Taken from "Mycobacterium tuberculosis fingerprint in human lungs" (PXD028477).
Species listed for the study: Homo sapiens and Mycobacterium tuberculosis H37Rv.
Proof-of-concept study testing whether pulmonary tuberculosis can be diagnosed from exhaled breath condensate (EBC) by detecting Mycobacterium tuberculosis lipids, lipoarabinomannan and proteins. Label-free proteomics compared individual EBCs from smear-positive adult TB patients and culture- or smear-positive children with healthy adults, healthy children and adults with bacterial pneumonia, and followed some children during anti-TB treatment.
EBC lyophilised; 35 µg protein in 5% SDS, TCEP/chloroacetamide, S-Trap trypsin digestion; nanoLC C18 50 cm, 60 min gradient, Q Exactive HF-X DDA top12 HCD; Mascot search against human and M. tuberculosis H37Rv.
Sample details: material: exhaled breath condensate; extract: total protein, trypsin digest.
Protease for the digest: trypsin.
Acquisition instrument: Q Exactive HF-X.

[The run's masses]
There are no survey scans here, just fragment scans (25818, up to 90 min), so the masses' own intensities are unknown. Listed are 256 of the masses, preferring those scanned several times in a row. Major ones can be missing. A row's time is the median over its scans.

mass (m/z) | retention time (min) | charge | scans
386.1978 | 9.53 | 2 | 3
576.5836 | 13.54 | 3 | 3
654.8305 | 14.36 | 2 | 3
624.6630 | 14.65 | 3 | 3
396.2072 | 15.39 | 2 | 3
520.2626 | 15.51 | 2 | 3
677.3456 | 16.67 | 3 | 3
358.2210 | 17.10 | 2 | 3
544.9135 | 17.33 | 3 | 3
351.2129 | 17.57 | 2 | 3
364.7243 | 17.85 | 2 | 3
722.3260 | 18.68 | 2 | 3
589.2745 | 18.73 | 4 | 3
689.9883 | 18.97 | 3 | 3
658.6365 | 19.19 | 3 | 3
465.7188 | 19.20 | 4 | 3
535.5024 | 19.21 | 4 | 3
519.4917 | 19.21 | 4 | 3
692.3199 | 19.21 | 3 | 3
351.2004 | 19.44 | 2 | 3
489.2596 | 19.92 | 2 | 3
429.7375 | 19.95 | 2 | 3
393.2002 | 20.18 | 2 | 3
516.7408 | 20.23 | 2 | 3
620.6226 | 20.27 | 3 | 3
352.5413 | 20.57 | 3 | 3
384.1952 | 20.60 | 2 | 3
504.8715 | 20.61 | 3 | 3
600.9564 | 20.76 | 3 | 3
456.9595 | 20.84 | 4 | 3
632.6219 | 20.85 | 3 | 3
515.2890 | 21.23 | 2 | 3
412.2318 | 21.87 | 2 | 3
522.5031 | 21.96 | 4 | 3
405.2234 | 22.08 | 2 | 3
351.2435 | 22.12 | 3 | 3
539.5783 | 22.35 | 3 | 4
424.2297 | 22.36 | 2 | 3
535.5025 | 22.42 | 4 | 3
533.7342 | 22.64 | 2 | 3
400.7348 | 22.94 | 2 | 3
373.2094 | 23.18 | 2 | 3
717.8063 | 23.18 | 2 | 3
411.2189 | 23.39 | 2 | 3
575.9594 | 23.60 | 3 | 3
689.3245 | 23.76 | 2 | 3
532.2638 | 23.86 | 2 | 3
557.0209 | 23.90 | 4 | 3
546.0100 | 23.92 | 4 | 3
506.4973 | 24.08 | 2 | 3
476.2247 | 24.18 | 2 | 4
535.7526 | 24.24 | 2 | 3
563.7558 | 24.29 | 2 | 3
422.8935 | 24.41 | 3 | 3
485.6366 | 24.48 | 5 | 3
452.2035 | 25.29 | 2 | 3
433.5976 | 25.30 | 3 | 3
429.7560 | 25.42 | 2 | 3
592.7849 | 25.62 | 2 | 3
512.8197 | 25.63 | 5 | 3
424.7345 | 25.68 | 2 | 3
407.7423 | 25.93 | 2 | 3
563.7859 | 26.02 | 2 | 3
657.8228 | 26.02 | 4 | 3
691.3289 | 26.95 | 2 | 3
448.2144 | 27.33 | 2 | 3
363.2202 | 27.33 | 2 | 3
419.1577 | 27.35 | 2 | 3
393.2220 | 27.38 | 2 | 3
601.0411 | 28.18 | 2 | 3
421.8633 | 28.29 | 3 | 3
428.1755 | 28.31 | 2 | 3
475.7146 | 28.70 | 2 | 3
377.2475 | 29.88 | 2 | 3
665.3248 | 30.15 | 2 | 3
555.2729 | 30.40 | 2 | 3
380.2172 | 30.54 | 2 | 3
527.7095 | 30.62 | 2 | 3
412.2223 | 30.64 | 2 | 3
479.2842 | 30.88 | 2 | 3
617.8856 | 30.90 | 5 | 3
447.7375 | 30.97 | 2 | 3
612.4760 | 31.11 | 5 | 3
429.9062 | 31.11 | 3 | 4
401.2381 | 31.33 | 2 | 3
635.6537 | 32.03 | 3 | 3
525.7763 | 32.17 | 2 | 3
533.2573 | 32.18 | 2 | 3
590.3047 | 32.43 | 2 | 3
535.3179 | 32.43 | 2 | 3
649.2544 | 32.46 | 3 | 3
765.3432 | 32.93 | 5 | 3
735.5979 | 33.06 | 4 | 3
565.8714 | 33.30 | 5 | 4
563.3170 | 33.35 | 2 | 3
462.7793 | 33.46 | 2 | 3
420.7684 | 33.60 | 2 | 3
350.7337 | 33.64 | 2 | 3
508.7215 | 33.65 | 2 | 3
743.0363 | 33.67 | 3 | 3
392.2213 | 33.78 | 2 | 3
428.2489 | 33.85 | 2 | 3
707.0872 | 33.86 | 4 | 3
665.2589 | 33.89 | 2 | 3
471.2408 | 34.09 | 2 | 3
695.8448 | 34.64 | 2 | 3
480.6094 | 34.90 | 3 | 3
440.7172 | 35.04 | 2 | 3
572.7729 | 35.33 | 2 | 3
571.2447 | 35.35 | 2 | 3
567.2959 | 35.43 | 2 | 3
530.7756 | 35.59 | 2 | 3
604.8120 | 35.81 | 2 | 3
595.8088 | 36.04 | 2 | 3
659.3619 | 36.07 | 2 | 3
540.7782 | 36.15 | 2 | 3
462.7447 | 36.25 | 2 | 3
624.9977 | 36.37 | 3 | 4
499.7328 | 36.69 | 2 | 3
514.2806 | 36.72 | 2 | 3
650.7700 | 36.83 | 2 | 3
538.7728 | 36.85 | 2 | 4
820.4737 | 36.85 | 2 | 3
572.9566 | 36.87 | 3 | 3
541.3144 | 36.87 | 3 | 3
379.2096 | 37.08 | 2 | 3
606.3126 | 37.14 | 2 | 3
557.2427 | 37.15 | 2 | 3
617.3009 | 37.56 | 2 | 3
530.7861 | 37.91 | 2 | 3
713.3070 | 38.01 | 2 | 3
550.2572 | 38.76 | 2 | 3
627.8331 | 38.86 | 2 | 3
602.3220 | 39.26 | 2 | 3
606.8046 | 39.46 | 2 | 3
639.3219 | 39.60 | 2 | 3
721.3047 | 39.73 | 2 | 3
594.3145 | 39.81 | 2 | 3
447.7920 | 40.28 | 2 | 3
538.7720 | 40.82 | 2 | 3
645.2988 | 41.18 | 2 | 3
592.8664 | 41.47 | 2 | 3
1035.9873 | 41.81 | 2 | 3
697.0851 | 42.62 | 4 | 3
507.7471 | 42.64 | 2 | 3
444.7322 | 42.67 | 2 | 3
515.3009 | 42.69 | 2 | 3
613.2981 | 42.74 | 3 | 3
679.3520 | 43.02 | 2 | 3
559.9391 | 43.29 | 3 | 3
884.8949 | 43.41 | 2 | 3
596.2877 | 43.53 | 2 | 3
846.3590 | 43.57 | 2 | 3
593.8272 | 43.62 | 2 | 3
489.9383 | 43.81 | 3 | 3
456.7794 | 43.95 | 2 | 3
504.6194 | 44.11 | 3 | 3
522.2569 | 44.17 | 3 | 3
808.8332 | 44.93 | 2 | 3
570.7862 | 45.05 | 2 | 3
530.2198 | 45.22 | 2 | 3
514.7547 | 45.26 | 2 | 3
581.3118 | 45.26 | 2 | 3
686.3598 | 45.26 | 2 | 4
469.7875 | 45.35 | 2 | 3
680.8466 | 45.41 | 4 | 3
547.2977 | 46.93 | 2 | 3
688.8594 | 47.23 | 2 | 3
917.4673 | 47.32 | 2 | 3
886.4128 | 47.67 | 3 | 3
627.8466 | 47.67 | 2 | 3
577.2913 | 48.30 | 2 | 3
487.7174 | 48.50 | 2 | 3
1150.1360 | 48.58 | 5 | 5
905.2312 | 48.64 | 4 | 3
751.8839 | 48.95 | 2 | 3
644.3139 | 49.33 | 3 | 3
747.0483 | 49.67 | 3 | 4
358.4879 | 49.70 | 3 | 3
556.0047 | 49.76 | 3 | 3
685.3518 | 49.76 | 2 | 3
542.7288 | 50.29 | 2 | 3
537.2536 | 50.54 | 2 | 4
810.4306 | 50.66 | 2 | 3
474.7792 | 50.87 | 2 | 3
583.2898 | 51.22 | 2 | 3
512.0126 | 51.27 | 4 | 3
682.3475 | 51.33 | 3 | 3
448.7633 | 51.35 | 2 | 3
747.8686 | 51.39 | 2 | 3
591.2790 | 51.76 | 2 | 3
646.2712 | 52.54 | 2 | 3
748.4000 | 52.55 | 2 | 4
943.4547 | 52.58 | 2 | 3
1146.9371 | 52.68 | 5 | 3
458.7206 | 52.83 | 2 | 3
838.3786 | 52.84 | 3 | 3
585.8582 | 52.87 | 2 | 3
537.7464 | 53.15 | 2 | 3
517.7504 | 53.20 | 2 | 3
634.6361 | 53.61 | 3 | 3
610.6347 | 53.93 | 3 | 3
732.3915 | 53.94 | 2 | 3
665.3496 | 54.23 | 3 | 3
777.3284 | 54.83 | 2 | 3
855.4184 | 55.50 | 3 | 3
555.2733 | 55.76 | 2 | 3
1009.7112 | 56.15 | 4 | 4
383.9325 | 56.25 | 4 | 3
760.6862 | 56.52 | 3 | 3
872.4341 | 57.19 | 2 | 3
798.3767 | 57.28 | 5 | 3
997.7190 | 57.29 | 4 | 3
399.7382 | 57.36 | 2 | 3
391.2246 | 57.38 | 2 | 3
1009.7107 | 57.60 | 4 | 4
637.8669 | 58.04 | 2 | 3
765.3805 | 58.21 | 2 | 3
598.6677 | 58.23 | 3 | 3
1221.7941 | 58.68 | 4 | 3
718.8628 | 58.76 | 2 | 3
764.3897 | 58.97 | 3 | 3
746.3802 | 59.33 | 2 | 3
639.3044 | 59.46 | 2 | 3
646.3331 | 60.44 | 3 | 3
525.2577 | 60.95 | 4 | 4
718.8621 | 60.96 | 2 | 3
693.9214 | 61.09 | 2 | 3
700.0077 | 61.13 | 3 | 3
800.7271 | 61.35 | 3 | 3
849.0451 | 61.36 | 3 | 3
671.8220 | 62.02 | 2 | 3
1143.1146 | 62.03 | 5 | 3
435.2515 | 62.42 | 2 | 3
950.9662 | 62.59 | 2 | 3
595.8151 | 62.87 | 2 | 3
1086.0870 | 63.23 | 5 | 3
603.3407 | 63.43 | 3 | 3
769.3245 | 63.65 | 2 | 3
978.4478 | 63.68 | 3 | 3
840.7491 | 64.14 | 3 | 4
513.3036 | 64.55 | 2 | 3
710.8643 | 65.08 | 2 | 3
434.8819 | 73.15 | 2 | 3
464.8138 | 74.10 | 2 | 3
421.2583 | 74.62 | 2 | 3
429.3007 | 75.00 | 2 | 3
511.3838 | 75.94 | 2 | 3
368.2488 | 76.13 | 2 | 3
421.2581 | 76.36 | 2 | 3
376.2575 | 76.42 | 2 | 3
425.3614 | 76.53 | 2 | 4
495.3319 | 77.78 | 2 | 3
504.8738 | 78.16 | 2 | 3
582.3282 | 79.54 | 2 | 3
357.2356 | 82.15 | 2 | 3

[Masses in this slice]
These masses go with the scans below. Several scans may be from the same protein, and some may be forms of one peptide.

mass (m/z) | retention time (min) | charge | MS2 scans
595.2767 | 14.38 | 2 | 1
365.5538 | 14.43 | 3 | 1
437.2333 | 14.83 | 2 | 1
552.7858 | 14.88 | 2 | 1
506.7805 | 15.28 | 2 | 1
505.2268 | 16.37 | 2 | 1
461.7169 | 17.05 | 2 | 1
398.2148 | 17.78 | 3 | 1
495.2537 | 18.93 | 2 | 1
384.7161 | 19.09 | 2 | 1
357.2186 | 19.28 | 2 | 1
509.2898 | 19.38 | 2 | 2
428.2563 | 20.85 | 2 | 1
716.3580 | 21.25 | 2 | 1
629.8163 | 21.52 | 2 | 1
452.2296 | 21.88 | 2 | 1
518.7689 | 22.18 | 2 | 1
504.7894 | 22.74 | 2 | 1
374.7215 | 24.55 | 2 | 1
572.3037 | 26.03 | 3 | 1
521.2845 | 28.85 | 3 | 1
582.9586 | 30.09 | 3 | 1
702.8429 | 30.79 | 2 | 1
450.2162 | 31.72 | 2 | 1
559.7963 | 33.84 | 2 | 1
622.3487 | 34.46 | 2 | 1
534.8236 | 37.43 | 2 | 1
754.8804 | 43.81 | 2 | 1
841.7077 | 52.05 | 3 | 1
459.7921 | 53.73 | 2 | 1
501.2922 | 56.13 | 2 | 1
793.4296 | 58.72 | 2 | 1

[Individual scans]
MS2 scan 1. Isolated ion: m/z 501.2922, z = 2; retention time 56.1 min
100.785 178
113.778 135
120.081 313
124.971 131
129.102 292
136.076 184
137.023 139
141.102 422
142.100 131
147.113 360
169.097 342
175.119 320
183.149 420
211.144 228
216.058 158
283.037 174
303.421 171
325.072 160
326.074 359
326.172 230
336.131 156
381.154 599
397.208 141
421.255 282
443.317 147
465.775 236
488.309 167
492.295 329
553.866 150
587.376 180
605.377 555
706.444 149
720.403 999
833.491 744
Hits:
- APLDLAVFR: 99%
From: Uncharacterized protein Rv2627c (Rv2627c, P9WL67, Mycobacterium tuberculosis) (or a close relative)
Explained peaks:
ion	m/z
y1	175.119
y3	421.255
y4	492.295
y5	605.377
y6	720.403
y7	833.491
y8++	465.775
b2	169.097
b4	397.208
a2	141.102
internal PL-CO	183.149
internal PL	211.144
internal PLD	326.172
immonium F	120.081

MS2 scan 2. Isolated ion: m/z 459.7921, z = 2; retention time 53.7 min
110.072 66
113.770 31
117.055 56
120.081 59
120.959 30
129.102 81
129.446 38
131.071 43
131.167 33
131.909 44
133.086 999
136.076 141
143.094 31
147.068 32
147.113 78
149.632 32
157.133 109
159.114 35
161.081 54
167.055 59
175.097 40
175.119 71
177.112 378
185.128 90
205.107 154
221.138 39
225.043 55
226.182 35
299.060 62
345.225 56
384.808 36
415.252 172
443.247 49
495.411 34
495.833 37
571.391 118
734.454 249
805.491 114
Hits:
- IAYLLGLR: 98%
From: Phenolphthiocerol/phthiocerol polyketide synthase subunit D (ppsD, P9WQE3, Mycobacterium tuberculosis)
Explained peaks:
ion	m/z
y1	175.119
y3	345.225
y5	571.391
y6	734.454
y7	805.491
b2	185.128
a2	157.133
immonium Y	136.076

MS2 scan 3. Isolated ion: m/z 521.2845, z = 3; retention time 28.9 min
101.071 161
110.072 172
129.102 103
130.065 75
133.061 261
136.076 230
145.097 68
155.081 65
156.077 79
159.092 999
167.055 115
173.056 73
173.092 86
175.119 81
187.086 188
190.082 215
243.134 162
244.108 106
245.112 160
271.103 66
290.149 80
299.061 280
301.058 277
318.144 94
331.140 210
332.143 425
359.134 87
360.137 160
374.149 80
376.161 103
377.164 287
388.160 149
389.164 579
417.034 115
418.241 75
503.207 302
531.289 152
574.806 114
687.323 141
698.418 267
Hits:
- ATQLSPEHPVLVDR: 99%
From: Carbamoyl phosphate synthase large chain (carB, P9WPK3, Mycobacterium tuberculosis)
Explained peaks:
ion	m/z
y1	175.119
y2	290.149
y6	698.418
y7++	418.241
y9++	531.289
y10++	574.806
b2	173.092
b2-H2O	155.081
a2	145.097
immonium Q	101.071
immonium H	110.072

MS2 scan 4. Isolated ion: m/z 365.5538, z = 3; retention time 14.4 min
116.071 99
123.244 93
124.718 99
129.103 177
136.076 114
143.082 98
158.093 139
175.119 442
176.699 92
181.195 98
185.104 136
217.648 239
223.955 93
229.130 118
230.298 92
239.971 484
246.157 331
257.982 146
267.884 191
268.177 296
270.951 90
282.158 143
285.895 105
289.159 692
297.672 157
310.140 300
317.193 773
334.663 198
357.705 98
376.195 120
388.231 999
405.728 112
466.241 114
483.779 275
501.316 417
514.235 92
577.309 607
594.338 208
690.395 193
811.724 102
Hits:
- KRPPDLAAAR: 99%
From: ESX-3 secretion system protein EccA3 (eccA3, P9WPI3, Mycobacterium tuberculosis)
Explained peaks:
ion	m/z
y1	175.119
y2	246.157
y3	317.193
y4	388.231
y5	501.316
y8++	405.728
y9++	483.779
b5	594.338
b5++	297.672
y1-NH3	158.093
y2-NH3	229.130
b2-NH3	268.177
b5-NH3	577.309
b5-NH3++	289.159
b6-NH3	690.395
internal AA	143.082
internal PPD	310.140
internal RPPD	466.241

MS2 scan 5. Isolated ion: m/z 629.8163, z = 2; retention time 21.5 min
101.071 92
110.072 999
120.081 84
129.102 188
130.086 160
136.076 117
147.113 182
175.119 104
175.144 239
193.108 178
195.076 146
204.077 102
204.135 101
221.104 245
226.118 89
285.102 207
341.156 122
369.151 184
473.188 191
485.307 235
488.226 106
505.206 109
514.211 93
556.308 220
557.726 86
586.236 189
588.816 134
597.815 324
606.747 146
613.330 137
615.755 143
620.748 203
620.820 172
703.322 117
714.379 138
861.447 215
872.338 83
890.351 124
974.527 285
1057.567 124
Hits:
- HM[Oxidation]IFTGPPGTGK: 99%
From: ESX-1 secretion system protein EccA1 (eccA1, P9WPH9, Mycobacterium tuberculosis)
Explained peaks:
ion	m/z
y1	147.113
y2	204.135
y6	556.308
y7	613.330
y8	714.379
y9	861.447
y10	974.527
b2	285.102
b6	703.322
y1-H2O	129.102
y1-NH3	130.086
y11-CH4SO	1057.567
b2-CH4SO	221.104
precursor-CH4SO++	597.815
immonium H	110.072
immonium F	120.081

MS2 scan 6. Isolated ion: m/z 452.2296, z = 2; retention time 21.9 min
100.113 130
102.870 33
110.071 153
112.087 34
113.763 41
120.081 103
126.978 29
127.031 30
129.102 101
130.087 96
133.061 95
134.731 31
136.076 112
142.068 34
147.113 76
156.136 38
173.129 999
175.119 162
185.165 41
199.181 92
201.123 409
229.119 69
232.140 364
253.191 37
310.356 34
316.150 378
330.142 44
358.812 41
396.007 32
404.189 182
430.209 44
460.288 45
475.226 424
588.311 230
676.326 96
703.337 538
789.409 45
Hits:
- SLDIAGN[Deamidated]GR: 99%
From: ESX-3 secretion system protein EccA3 (eccA3, P9WPI3, Mycobacterium tuberculosis)
Explained peaks:
ion	m/z
y1	175.119
y2	232.140
y4	404.189
y5	475.226
y6	588.311
y7	703.337
b2	201.123
b3	316.150
y3-NH3	330.142
a2	173.129
internal LD	229.119
immonium R-NH3	112.087

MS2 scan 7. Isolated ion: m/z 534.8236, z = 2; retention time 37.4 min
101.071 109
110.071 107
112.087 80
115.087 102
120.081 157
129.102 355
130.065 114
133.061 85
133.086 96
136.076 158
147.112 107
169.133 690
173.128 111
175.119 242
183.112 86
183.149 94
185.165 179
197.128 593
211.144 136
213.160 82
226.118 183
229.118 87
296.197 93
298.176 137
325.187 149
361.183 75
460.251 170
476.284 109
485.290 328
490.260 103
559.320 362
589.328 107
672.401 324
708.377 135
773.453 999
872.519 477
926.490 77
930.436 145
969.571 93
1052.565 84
Hits:
- VPVTIVVGER: 99%
From: Possible acyltransferase (Rv3816c, O07807, Mycobacterium tuberculosis)
Explained peaks:
ion	m/z
y1	175.119
y3	361.183
y4	460.251
y5	559.320
y6	672.401
y7	773.453
y8	872.519
y9	969.571
y9++	485.290
b2	197.128
b3	296.197
y9-H2O++	476.284
a2	169.133
internal IV-CO	185.165
internal IV	213.160
internal PVT	298.176
immonium R-NH3	112.087

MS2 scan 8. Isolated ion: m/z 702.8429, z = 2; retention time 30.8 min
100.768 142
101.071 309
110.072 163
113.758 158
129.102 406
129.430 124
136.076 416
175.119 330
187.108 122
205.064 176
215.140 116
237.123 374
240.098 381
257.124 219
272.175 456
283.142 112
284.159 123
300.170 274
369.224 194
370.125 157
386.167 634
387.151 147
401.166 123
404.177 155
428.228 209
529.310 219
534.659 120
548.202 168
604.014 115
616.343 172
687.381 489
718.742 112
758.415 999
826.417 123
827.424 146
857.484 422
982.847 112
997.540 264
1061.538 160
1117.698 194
Hits:
- DDIGM[Oxidation]VAASPVASR: 99%
From: ESX-3 secretion system protein EccA3 (eccA3, P9WPI3, Mycobacterium tuberculosis)
Explained peaks:
ion	m/z
y1	175.119
y5	529.310
y6	616.343
y7	687.381
y8	758.415
y9	857.484
y11	1061.538
b4	401.166
b5	548.202
y11-CH4SO	997.540
internal SPV	284.159

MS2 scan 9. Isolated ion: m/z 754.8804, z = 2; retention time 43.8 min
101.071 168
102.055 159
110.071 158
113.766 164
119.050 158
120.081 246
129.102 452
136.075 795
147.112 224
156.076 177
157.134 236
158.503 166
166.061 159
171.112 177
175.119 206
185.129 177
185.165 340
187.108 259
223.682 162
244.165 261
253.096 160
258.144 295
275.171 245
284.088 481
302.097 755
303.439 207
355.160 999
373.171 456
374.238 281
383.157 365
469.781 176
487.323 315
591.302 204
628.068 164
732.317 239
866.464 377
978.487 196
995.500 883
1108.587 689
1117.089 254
Hits:
- EGDVIESYELVQK: 99%
From: Translation initiation factor IF-2 (infB, P9WKK1, Mycobacterium tuberculosis)
Explained peaks:
ion	m/z
y1	147.112
y2	275.171
y3	374.238
y4	487.323
y7	866.464
y8	995.500
y9	1108.587
b3	302.097
y1-H2O	129.102
y2-NH3	258.144
b3-H2O	284.088
b4-H2O	383.157
a1	102.055
immonium Q	101.071
immonium Y	136.075

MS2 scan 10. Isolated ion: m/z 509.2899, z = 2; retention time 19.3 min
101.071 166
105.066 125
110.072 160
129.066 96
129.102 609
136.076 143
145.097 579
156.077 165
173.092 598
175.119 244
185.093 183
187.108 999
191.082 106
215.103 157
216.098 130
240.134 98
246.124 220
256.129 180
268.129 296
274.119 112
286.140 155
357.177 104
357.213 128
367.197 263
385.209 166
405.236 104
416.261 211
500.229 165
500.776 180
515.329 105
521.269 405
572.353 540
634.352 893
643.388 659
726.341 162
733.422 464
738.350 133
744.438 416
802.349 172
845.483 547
Hits:
- TATTAGVLQR: 99%
From: ESX-3 secretion system protein EccA3 (eccA3, P9WPI3, Mycobacterium tuberculosis)
Explained peaks:
ion	m/z
y1	175.119
y3	416.261
y4	515.329
y5	572.353
y6	643.388
y7	744.438
y8	845.483
b2	173.092
b3-H2O	256.129
b4-H2O	357.177
a2	145.097
precursor-NH3++	500.776
immonium Q	101.071

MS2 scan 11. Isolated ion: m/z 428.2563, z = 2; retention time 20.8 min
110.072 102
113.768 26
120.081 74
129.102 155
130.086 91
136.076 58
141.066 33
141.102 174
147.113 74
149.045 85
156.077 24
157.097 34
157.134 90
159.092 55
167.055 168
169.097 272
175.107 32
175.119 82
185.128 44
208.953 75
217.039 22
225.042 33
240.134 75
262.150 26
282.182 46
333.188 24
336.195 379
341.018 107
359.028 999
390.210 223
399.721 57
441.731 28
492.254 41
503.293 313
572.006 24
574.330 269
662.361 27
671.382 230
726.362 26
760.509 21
Hits:
- LAPALGASR: 99%
From: Probable NADPH quinone oxidoreductase FadB4 (NADPH:quinone reductase) (Zeta-crystallin) (fadB4, P95185, Mycobacterium tuberculosis)
Explained peaks:
ion	m/z
y1	175.119
y2	262.150
y3	333.188
y4	390.210
y5	503.293
y6	574.330
y7	671.382
y7++	336.195
b2	185.128
b3	282.182
a2	157.134
internal APA	240.134

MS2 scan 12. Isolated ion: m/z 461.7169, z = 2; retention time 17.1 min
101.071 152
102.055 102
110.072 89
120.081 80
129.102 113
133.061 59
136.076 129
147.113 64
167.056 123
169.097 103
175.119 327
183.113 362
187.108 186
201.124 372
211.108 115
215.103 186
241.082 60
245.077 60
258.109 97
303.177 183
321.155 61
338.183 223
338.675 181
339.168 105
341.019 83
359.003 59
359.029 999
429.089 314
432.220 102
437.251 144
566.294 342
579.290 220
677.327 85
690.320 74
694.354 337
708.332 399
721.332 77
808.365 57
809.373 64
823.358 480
Hits:
- VDEFEQR: 99%
From: Carbonic anhydrase 2 (mtcA2, P9WPJ9, Mycobacterium tuberculosis)
Explained peaks:
ion	m/z
y1	175.119
y2	303.177
y3	432.220
y4	579.290
y5	708.332
y6	823.358
b2	215.103
y5-H2O	690.320
a2	187.108
immonium Q	101.071
immonium E	102.055
immonium F	120.081

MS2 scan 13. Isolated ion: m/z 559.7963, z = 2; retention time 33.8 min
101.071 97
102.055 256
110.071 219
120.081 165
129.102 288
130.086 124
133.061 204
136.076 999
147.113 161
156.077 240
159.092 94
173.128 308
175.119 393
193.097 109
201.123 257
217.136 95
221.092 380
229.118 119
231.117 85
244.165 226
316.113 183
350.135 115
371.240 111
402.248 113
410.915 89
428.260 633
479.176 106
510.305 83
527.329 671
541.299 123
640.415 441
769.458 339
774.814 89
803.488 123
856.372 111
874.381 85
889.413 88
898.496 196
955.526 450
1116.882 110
Hits:
- YGEELVGPVR: 99%
From: Cytochrome c oxidase subunit 2 (ctaC, P9WP69, Mycobacterium tuberculosis)
Explained peaks:
ion	m/z
y1	175.119
y3	371.240
y4	428.260
y5	527.329
y6	640.415
y7	769.458
y8	898.496
y9	955.526
b2	221.092
b3	350.135
b4	479.176
y5-NH3	510.305
a2	193.097
internal GEE	316.113
immonium E	102.055
immonium Y	136.076

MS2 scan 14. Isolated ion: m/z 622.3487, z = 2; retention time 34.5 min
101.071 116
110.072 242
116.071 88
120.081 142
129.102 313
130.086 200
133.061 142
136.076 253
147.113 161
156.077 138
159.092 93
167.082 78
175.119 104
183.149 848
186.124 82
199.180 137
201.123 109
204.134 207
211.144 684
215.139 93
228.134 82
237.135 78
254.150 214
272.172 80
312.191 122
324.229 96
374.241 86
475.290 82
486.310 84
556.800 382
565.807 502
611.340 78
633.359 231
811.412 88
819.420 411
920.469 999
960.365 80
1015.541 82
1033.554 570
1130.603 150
Hits:
- LPLTGEGTTGLGK: 99%
From: Putative coenzyme F420-dependent oxidoreductase Rv3520c (Rv3520c, O53565, Mycobacterium tuberculosis)
Explained peaks:
ion	m/z
y1	147.113
y2	204.134
y4	374.241
y5	475.290
y7	633.359
y9	819.420
y10	920.469
y11	1033.554
y12	1130.603
y12++	565.807
b2	211.144
b3	324.229
b6	611.340
y1-H2O	129.102
y1-NH3	130.086
y2-H2O	186.124
y11-H2O	1015.541
y12-H2O++	556.800
a2	183.149
internal LT	215.139
internal GLG	228.134
internal PLT	312.191

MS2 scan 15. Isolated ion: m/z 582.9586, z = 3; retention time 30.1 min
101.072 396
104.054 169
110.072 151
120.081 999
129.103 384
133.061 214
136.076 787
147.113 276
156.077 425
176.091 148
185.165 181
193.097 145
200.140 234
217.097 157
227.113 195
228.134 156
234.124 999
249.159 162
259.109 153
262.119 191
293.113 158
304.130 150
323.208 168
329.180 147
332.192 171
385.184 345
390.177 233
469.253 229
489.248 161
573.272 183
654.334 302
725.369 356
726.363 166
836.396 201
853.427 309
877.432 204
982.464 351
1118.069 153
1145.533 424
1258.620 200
Hits:
- NFQVIYEQANAHGQK: 99%
From: ESAT-6-like protein EsxI (esxI, P0DOA6, Mycobacterium tuberculosis) (or a close relative)
Explained peaks:
ion	m/z
y1	147.113
y3	332.192
y4	469.253
y6	654.334
y7	725.369
y8	853.427
y9	982.464
y10	1145.533
y10++	573.272
y11	1258.620
b2	262.119
b3	390.177
b4	489.248
y1-H2O	129.103
y8-NH3	836.396
a2	234.124
internal QV-CO	200.140
internal QV	228.134
internal YE	293.113
internal QANA	385.184
immonium Q	101.072
immonium H	110.072
immonium F	120.081
immonium Y	136.076

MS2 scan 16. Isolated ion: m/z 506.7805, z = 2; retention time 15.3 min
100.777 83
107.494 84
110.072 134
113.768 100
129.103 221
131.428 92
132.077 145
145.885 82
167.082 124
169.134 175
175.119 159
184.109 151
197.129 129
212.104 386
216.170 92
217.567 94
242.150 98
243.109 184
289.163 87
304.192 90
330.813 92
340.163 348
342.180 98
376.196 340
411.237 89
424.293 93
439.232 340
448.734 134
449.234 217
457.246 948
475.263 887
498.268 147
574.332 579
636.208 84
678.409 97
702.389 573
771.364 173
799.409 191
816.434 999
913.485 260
Hits:
- VPNQVVSNR: 99%
From: Ribose-phosphate pyrophosphokinase (prs, P9WKE3, Mycobacterium tuberculosis)
Explained peaks:
ion	m/z
y1	175.119
y2	289.163
y3	376.196
y4	475.263
y5	574.332
y6	702.389
y7	816.434
y8	913.485
y8++	457.246
b2	197.129
b4	439.232
y7-NH3	799.409
y8-NH3++	448.734
a2	169.134
a4	411.237
precursor-NH3++	498.268
internal PN-CO	184.109
internal PN	212.104
internal NQ	243.109
internal PNQ	340.163
internal NQV	342.180

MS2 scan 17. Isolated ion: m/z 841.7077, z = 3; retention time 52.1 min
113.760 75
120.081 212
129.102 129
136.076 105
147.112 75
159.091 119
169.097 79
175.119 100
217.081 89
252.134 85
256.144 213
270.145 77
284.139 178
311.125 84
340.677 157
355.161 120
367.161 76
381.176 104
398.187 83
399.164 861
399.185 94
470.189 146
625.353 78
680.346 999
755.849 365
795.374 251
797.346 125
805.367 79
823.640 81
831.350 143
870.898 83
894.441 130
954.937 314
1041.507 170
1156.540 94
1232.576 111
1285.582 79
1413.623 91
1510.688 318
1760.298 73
Hits:
- TDPWDPATEPGAEDFVDPAAHER: 99%
From: ESX-3 secretion system protein EccA3 (eccA3, P9WPI3, Mycobacterium tuberculosis)
Explained peaks:
ion	m/z
y1	175.119
y6	680.346
y6++	340.677
y7	795.374
y7++	398.187
y8	894.441
y9	1041.507
y10	1156.540
y11	1285.582
y13	1413.623
y14	1510.688
y14++	755.849
y16++	870.898
y18++	954.937
b2	217.081
internal PA	169.097
internal PAT-H2O	252.134
internal PW-CO	256.144
internal PAT	270.145
internal PW	284.139
internal EPGA	355.161
internal DPW	399.164
internal PATE	399.185
internal PGAED	470.189
immonium F	120.081
immonium W	159.091

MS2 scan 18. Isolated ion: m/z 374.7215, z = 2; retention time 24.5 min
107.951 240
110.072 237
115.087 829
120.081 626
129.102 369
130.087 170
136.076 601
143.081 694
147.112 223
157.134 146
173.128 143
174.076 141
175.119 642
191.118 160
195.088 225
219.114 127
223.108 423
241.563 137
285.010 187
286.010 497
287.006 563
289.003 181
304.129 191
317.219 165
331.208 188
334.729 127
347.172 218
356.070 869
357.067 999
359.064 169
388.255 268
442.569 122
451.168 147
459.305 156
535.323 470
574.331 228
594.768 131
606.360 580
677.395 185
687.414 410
Hits:
- AAAFAGIK: 99%
From: Putative coenzyme F420-dependent oxidoreductase Rv3520c (Rv3520c, O53565, Mycobacterium tuberculosis)
Explained peaks:
ion	m/z
y1	147.112
y3	317.219
y4	388.255
y5	535.323
y6	606.360
y7	677.395
b2	143.081
y1-H2O	129.102
y1-NH3	130.087
a2	115.087
internal AFAG	347.172
immonium F	120.081

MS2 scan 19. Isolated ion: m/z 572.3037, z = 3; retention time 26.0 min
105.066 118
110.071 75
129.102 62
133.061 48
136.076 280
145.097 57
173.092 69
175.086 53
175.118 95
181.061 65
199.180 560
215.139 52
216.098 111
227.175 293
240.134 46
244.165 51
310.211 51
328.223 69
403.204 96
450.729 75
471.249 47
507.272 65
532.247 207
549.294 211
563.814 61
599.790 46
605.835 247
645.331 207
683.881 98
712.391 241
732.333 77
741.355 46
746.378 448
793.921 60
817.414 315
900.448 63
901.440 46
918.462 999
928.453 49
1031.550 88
Hits:
- AGYGGVIGVGQGSSRPPR: 90%
From: Probable cytosol aminopeptidase (pepA, P9WHT3, Mycobacterium tuberculosis)
Explained peaks:
ion	m/z
y1	175.118
y9++	471.249
y11++	549.294
y12++	605.835
y14++	683.881
y15++	712.391
y16++	793.921
immonium Y	136.076

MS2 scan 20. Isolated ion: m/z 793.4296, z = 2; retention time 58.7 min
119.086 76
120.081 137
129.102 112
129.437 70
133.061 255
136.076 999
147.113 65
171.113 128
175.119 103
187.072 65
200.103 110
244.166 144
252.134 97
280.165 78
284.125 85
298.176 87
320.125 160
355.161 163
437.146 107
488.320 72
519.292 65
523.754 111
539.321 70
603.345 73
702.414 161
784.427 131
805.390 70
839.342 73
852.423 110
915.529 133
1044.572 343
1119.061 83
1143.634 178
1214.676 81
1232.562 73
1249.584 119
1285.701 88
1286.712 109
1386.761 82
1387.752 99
Hits:
- QATAAVENVVDTIVR: 99%
From: DNA-binding protein HupB (hupB, P9WMK7, Mycobacterium tuberculosis)
Explained peaks:
ion	m/z
y1	175.119
y4	488.320
y5	603.345
y6	702.414
y8	915.529
y9	1044.572
y10	1143.634
y11	1214.676
y12	1285.701
y13	1386.761
b2	200.103
b3-NH3	284.125
b4-NH3	355.161
precursor-H2O++	784.427
y12 iso1	1286.712

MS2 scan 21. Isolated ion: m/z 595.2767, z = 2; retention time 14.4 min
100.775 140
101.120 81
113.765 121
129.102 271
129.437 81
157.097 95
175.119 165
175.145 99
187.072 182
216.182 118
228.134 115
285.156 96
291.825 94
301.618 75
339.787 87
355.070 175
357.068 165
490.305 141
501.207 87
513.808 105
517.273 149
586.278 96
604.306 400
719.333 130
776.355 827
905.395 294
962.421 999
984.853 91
Hits:
- AGVGEGDSGGVER: 99%
From: ESX-3 secretion system protein EccA3 (eccA3, P9WPI3, Mycobacterium tuberculosis)
Explained peaks:
ion	m/z
y1	175.119
y5	517.273
y6	604.306
y7	719.333
y8	776.355
y9	905.395
y10	962.421
b3	228.134
b4	285.156
internal GV-CO	129.102
internal GV	157.097
internal GE	187.072

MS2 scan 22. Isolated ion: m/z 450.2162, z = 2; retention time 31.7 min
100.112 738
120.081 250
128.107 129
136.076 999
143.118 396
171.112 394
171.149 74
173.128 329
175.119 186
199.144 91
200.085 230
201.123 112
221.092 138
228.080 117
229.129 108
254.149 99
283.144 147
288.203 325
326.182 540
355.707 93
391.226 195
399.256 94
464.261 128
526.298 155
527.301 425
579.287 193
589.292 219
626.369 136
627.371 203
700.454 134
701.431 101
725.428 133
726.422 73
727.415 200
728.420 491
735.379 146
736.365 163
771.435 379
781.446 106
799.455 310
Hits:
- YFDADLR: 95%
From: 2-oxoadipate dioxygenase/decarboxylase (Rv3292, P9WL01, Mycobacterium tuberculosis)
Explained peaks:
ion	m/z
y1	175.119
y2	288.203
y5	589.292
y6	736.365
a2	283.144
immonium F	120.081
immonium Y	136.076

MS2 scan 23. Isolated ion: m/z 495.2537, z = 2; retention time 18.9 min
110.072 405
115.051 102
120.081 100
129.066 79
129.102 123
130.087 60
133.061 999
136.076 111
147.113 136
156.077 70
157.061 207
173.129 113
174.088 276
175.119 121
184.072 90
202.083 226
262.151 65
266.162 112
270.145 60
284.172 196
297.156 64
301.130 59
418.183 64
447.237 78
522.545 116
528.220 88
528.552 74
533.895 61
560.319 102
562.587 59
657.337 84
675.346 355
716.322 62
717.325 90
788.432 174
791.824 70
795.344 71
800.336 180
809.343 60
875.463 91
Hits:
- NSIDLYHK: 90%
From: Trans-acting enoyl reductase (Rv2953, P9WGV5, Mycobacterium tuberculosis) (or a close relative)
Explained peaks:
ion	m/z
y1	147.113
y2	284.172
y3	447.237
y4	560.319
y5	675.346
y6	788.432
y7	875.463
b2	202.083
y1-H2O	129.102
y1-NH3	130.087
y2-H2O	266.162
y5-H2O	657.337
b2-H2O	184.072
b3-H2O	297.156
a2	174.088
internal YH	301.130
immonium H	110.072
immonium Y	136.076

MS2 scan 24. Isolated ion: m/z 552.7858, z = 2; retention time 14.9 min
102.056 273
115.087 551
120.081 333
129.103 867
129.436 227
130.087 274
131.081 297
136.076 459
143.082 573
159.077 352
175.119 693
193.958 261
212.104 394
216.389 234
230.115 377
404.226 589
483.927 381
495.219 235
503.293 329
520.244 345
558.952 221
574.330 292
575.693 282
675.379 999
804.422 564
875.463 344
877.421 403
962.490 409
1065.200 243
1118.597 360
Hits:
- AASAETAVTQR: 99%
From: Conserved protein (Rv0365c, O06315, Mycobacterium tuberculosis)
Explained peaks:
ion	m/z
y1	175.119
y3	404.226
y4	503.293
y5	574.330
y6	675.379
y7	804.422
y8	875.463
y9	962.490
b2	143.082
b3	230.115
b3-H2O	212.104
a2	115.087
internal AS-CO	131.081
internal AS	159.077
immonium E	102.056

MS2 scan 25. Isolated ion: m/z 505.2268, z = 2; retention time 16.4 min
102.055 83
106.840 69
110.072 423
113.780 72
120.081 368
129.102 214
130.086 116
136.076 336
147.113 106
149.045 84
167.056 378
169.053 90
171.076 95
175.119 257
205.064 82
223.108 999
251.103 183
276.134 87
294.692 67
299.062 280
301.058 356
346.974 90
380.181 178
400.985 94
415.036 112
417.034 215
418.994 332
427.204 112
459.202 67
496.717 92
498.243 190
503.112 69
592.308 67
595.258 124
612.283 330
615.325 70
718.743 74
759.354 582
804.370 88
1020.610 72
Hits:
- SYFNAHDR: 99%
From: Conserved protein (Rv3169, O53319, Mycobacterium tuberculosis)
Explained peaks:
ion	m/z
y1	175.119
y3	427.204
y4	498.243
y5	612.283
y6	759.354
y6++	380.181
b2	251.103
y5-NH3	595.258
a2	223.108
precursor-NH3++	496.717
immonium H	110.072
immonium F	120.081
immonium Y	136.076

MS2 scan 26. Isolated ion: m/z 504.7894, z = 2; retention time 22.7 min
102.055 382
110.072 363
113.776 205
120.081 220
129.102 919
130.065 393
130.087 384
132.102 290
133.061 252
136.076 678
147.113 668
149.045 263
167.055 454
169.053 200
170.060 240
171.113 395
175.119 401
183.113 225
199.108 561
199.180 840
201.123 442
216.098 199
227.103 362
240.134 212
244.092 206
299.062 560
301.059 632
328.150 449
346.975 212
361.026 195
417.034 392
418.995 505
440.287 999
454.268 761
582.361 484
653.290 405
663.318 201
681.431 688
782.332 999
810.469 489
Hits:
- TPEVAAPPVK: 99%
From: Possible transmembrane protein (Rv0426c, P96272, Mycobacterium tuberculosis)
Explained peaks:
ion	m/z
y1	147.113
y4	440.287
y6	582.361
y7	681.431
y8	810.469
y9++	454.268
b2	199.108
b3	328.150
y1-H2O	129.102
y1-NH3	130.087
a2	171.113
internal AAP	240.134
immonium E	102.055

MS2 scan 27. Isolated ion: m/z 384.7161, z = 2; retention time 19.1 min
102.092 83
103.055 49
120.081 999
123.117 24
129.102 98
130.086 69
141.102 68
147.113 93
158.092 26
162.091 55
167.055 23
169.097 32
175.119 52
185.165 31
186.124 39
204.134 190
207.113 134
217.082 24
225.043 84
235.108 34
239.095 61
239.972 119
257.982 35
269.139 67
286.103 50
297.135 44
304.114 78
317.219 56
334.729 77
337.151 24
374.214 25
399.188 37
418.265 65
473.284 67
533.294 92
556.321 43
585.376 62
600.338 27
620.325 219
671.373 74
Hits:
- PAEGPAVK: 65%
- something unlisted: 35%
From: DNA-binding protein HupB (hupB, P9WMK7, Mycobacterium tuberculosis), if the peptide is right
Explained peaks:
ion	m/z
y1	147.113
y3	317.219
y6	600.338
y7	671.373
b2	169.097
y1-H2O	129.102
y1-NH3	130.086
b4-H2O	337.151
a2	141.102

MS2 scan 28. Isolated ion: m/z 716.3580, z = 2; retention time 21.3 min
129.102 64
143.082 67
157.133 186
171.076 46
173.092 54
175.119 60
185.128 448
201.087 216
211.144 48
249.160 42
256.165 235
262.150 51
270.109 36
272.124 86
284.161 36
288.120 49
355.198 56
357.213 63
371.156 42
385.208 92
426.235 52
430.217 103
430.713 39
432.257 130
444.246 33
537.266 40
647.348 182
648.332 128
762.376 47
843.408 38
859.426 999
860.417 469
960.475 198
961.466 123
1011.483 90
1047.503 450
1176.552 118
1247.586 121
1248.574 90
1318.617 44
Hits:
- LAAESTPDTNGISR: 99%
From: ESX-3 secretion system protein EccA3 (eccA3, P9WPI3, Mycobacterium tuberculosis)
Explained peaks:
ion	m/z
y1	175.119
y2	262.150
y4	432.257
y6	647.348
y7	762.376
y8	859.426
y8++	430.217
y9	960.475
y10	1047.503
y11	1176.552
y12	1247.586
y13	1318.617
b2	185.128
b3	256.165
b4	385.208
a2	157.133
a4	357.213
internal AA	143.082
internal AE-CO	173.092
internal AE	201.087
internal AES-H2O	270.109
internal AAE	272.124
internal AES	288.120

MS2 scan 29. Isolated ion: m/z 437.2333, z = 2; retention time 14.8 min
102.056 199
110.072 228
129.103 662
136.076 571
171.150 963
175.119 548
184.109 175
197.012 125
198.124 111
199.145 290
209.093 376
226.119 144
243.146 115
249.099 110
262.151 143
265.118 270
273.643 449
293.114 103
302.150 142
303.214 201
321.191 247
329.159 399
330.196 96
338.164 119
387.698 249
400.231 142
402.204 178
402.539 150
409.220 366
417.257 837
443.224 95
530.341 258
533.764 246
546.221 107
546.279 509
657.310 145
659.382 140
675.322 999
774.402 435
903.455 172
Hits:
- VVEHFSR: 99%
From: Conserved protein (Rv0530, O06396, Mycobacterium tuberculosis)
Explained peaks:
ion	m/z
y1	175.119
y2	262.151
y3	409.220
y4	546.279
y4++	273.643
y5	675.322
y5++	338.164
y6++	387.698
b2	199.145
y5-H2O	657.310
y5-H2O++	329.159
a2	171.150
immonium E	102.056
immonium H	110.072
Probably co-isolated: NKYEDEINKR (3+, m/z 436.89): b2 243.146, y2 303.214, y3 417.257, y4 530.341, y5 659.382, y7 903.455

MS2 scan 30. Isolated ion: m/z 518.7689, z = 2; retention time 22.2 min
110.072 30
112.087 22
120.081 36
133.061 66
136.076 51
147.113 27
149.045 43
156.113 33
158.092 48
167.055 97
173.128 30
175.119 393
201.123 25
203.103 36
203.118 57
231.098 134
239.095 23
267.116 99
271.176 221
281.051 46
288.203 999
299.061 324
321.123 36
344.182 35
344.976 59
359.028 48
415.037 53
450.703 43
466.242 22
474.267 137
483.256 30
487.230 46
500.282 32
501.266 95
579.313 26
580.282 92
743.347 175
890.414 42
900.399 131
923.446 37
Hits:
- LSEQGEFVK: 90%
From: Translation initiation factor IF-2 (infB, P9WKK1, Mycobacterium tuberculosis)
Explained peaks:
ion	m/z
y1	147.113
y5	579.313
y8	923.446
b2	201.123
a2	173.128
immonium F	120.081

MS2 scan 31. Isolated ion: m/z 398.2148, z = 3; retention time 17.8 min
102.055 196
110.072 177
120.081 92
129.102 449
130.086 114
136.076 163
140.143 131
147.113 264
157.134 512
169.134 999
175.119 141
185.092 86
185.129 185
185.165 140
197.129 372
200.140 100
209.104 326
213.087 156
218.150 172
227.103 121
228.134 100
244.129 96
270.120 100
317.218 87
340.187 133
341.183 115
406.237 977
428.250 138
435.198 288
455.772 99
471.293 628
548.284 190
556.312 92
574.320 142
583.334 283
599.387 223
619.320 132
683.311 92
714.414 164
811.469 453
Hits:
- AHPELAEQVAK: 99%
From: Ribose-phosphate pyrophosphokinase (prs, P9WKE3, Mycobacterium tuberculosis)
Explained peaks:
ion	m/z
y1	147.113
y2	218.150
y3	317.218
y5	574.320
b2	209.104
b4	435.198
b5	548.284
b6	619.320
y1-H2O	129.102
y1-NH3	130.086
y2-H2O	200.140
y4-NH3	428.250
y5-H2O	556.312
internal PEL	340.187
immonium E	102.055
immonium H	110.072

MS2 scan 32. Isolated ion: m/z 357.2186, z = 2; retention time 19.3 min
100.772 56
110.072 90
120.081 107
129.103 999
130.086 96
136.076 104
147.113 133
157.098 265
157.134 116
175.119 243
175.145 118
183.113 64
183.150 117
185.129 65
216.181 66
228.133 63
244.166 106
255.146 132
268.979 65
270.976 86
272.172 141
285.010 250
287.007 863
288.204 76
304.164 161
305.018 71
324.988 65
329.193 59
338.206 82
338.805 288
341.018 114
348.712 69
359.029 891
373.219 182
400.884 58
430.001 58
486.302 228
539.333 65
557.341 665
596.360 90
Hits:
- GVALTPR: 99%
From: 2-oxoadipate dioxygenase/decarboxylase (Rv3292, P9WL01, Mycobacterium tuberculosis)
Explained peaks:
ion	m/z
y1	175.119
y2	272.172
y3	373.219
y4	486.302
y5	557.341
b2	157.098
b3	228.133
y2-NH3	255.146
y5-H2O	539.333
a2	129.103
internal AL-CO	157.134
internal AL	185.129

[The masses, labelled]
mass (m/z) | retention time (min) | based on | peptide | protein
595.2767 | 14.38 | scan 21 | AGVGEGDSGGVER | eccA3
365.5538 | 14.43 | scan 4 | KRPPDLAAAR | eccA3
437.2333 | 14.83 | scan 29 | VVEHFSR | Conserved protein (O06396)
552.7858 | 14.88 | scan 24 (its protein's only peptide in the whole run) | AASAETAVTQR | Conserved protein (O06315) (rests on one peptide)
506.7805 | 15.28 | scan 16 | VPNQVVSNR | prs
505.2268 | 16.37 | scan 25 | SYFNAHDR | Conserved protein (O53319)
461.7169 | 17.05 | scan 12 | VDEFEQR | mtcA2
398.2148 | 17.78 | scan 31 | AHPELAEQVAK | prs
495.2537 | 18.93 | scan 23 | NSIDLYHK | Rv2953 (or a close relative)
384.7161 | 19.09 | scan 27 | PAEGPAVK (uncertain) | hupB, if the peptide is right
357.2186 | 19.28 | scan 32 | GVALTPR | Rv3292
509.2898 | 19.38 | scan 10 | TATTAGVLQR | eccA3
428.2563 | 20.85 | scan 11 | LAPALGASR | fadB4
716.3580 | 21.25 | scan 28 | LAAESTPDTNGISR | eccA3
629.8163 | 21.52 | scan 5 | HM[Oxidation]IFTGPPGTGK | eccA1
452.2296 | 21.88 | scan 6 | SLDIAGN[Deamidated]GR | eccA3
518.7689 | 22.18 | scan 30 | LSEQGEFVK | infB
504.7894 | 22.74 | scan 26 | TPEVAAPPVK | Possible transmembrane protein (P96272)
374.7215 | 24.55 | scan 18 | AAAFAGIK | Rv3520c
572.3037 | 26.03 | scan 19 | AGYGGVIGVGQGSSRPPR | pepA
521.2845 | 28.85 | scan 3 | ATQLSPEHPVLVDR | carB
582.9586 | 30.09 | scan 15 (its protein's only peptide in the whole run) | NFQVIYEQANAHGQK | esxI (or a close relative) (rests on one peptide)
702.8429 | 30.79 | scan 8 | DDIGM[Oxidation]VAASPVASR | eccA3
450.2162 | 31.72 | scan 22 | YFDADLR | Rv3292
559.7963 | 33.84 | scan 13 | YGEELVGPVR | ctaC
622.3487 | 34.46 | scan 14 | LPLTGEGTTGLGK | Rv3520c
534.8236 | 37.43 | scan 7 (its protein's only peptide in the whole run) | VPVTIVVGER | Possible acyltransferase (O07807) (rests on one peptide)
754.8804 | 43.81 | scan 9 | EGDVIESYELVQK | infB
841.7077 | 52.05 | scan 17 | TDPWDPATEPGAEDFVDPAAHER | eccA3
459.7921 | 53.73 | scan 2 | IAYLLGLR | ppsD
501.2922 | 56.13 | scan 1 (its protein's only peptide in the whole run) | APLDLAVFR | Rv2627c (or a close relative) (rests on one peptide)
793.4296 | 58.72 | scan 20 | QATAAVENVVDTIVR | hupB

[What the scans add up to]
- Scans 4, 6, 8, 10, 17, 21 and 28: 7 peptides of ESX-3 secretion system protein EccA3 (eccA3, P9WPI3, Mycobacterium tuberculosis). These scans cover residues 2-28, 56-65, 102-111, 307-329, 550-563 and 565-573 of its 631 residues.
- Scans 9 and 30: 2 peptides of Translation initiation factor IF-2 (infB, P9WKK1, Mycobacterium tuberculosis). These scans cover residues 26-34 and 885-897 of its 900 residues.
- Scans 14 and 18: 2 peptides of Putative coenzyme F420-dependent oxidoreductase Rv3520c (Rv3520c, O53565, Mycobacterium tuberculosis). These scans cover residues 146-158 and 241-248 of its 347 residues.
- Scans 16 and 31: 2 peptides of Ribose-phosphate pyrophosphokinase (prs, P9WKE3, Mycobacterium tuberculosis). These scans cover residues 19-29 and 208-216 of its 326 residues.
- Scans 22 and 32: 2 peptides of 2-oxoadipate dioxygenase/decarboxylase (Rv3292, P9WL01, Mycobacterium tuberculosis). These scans cover residues 138-144 and 301-307 of its 415 residues.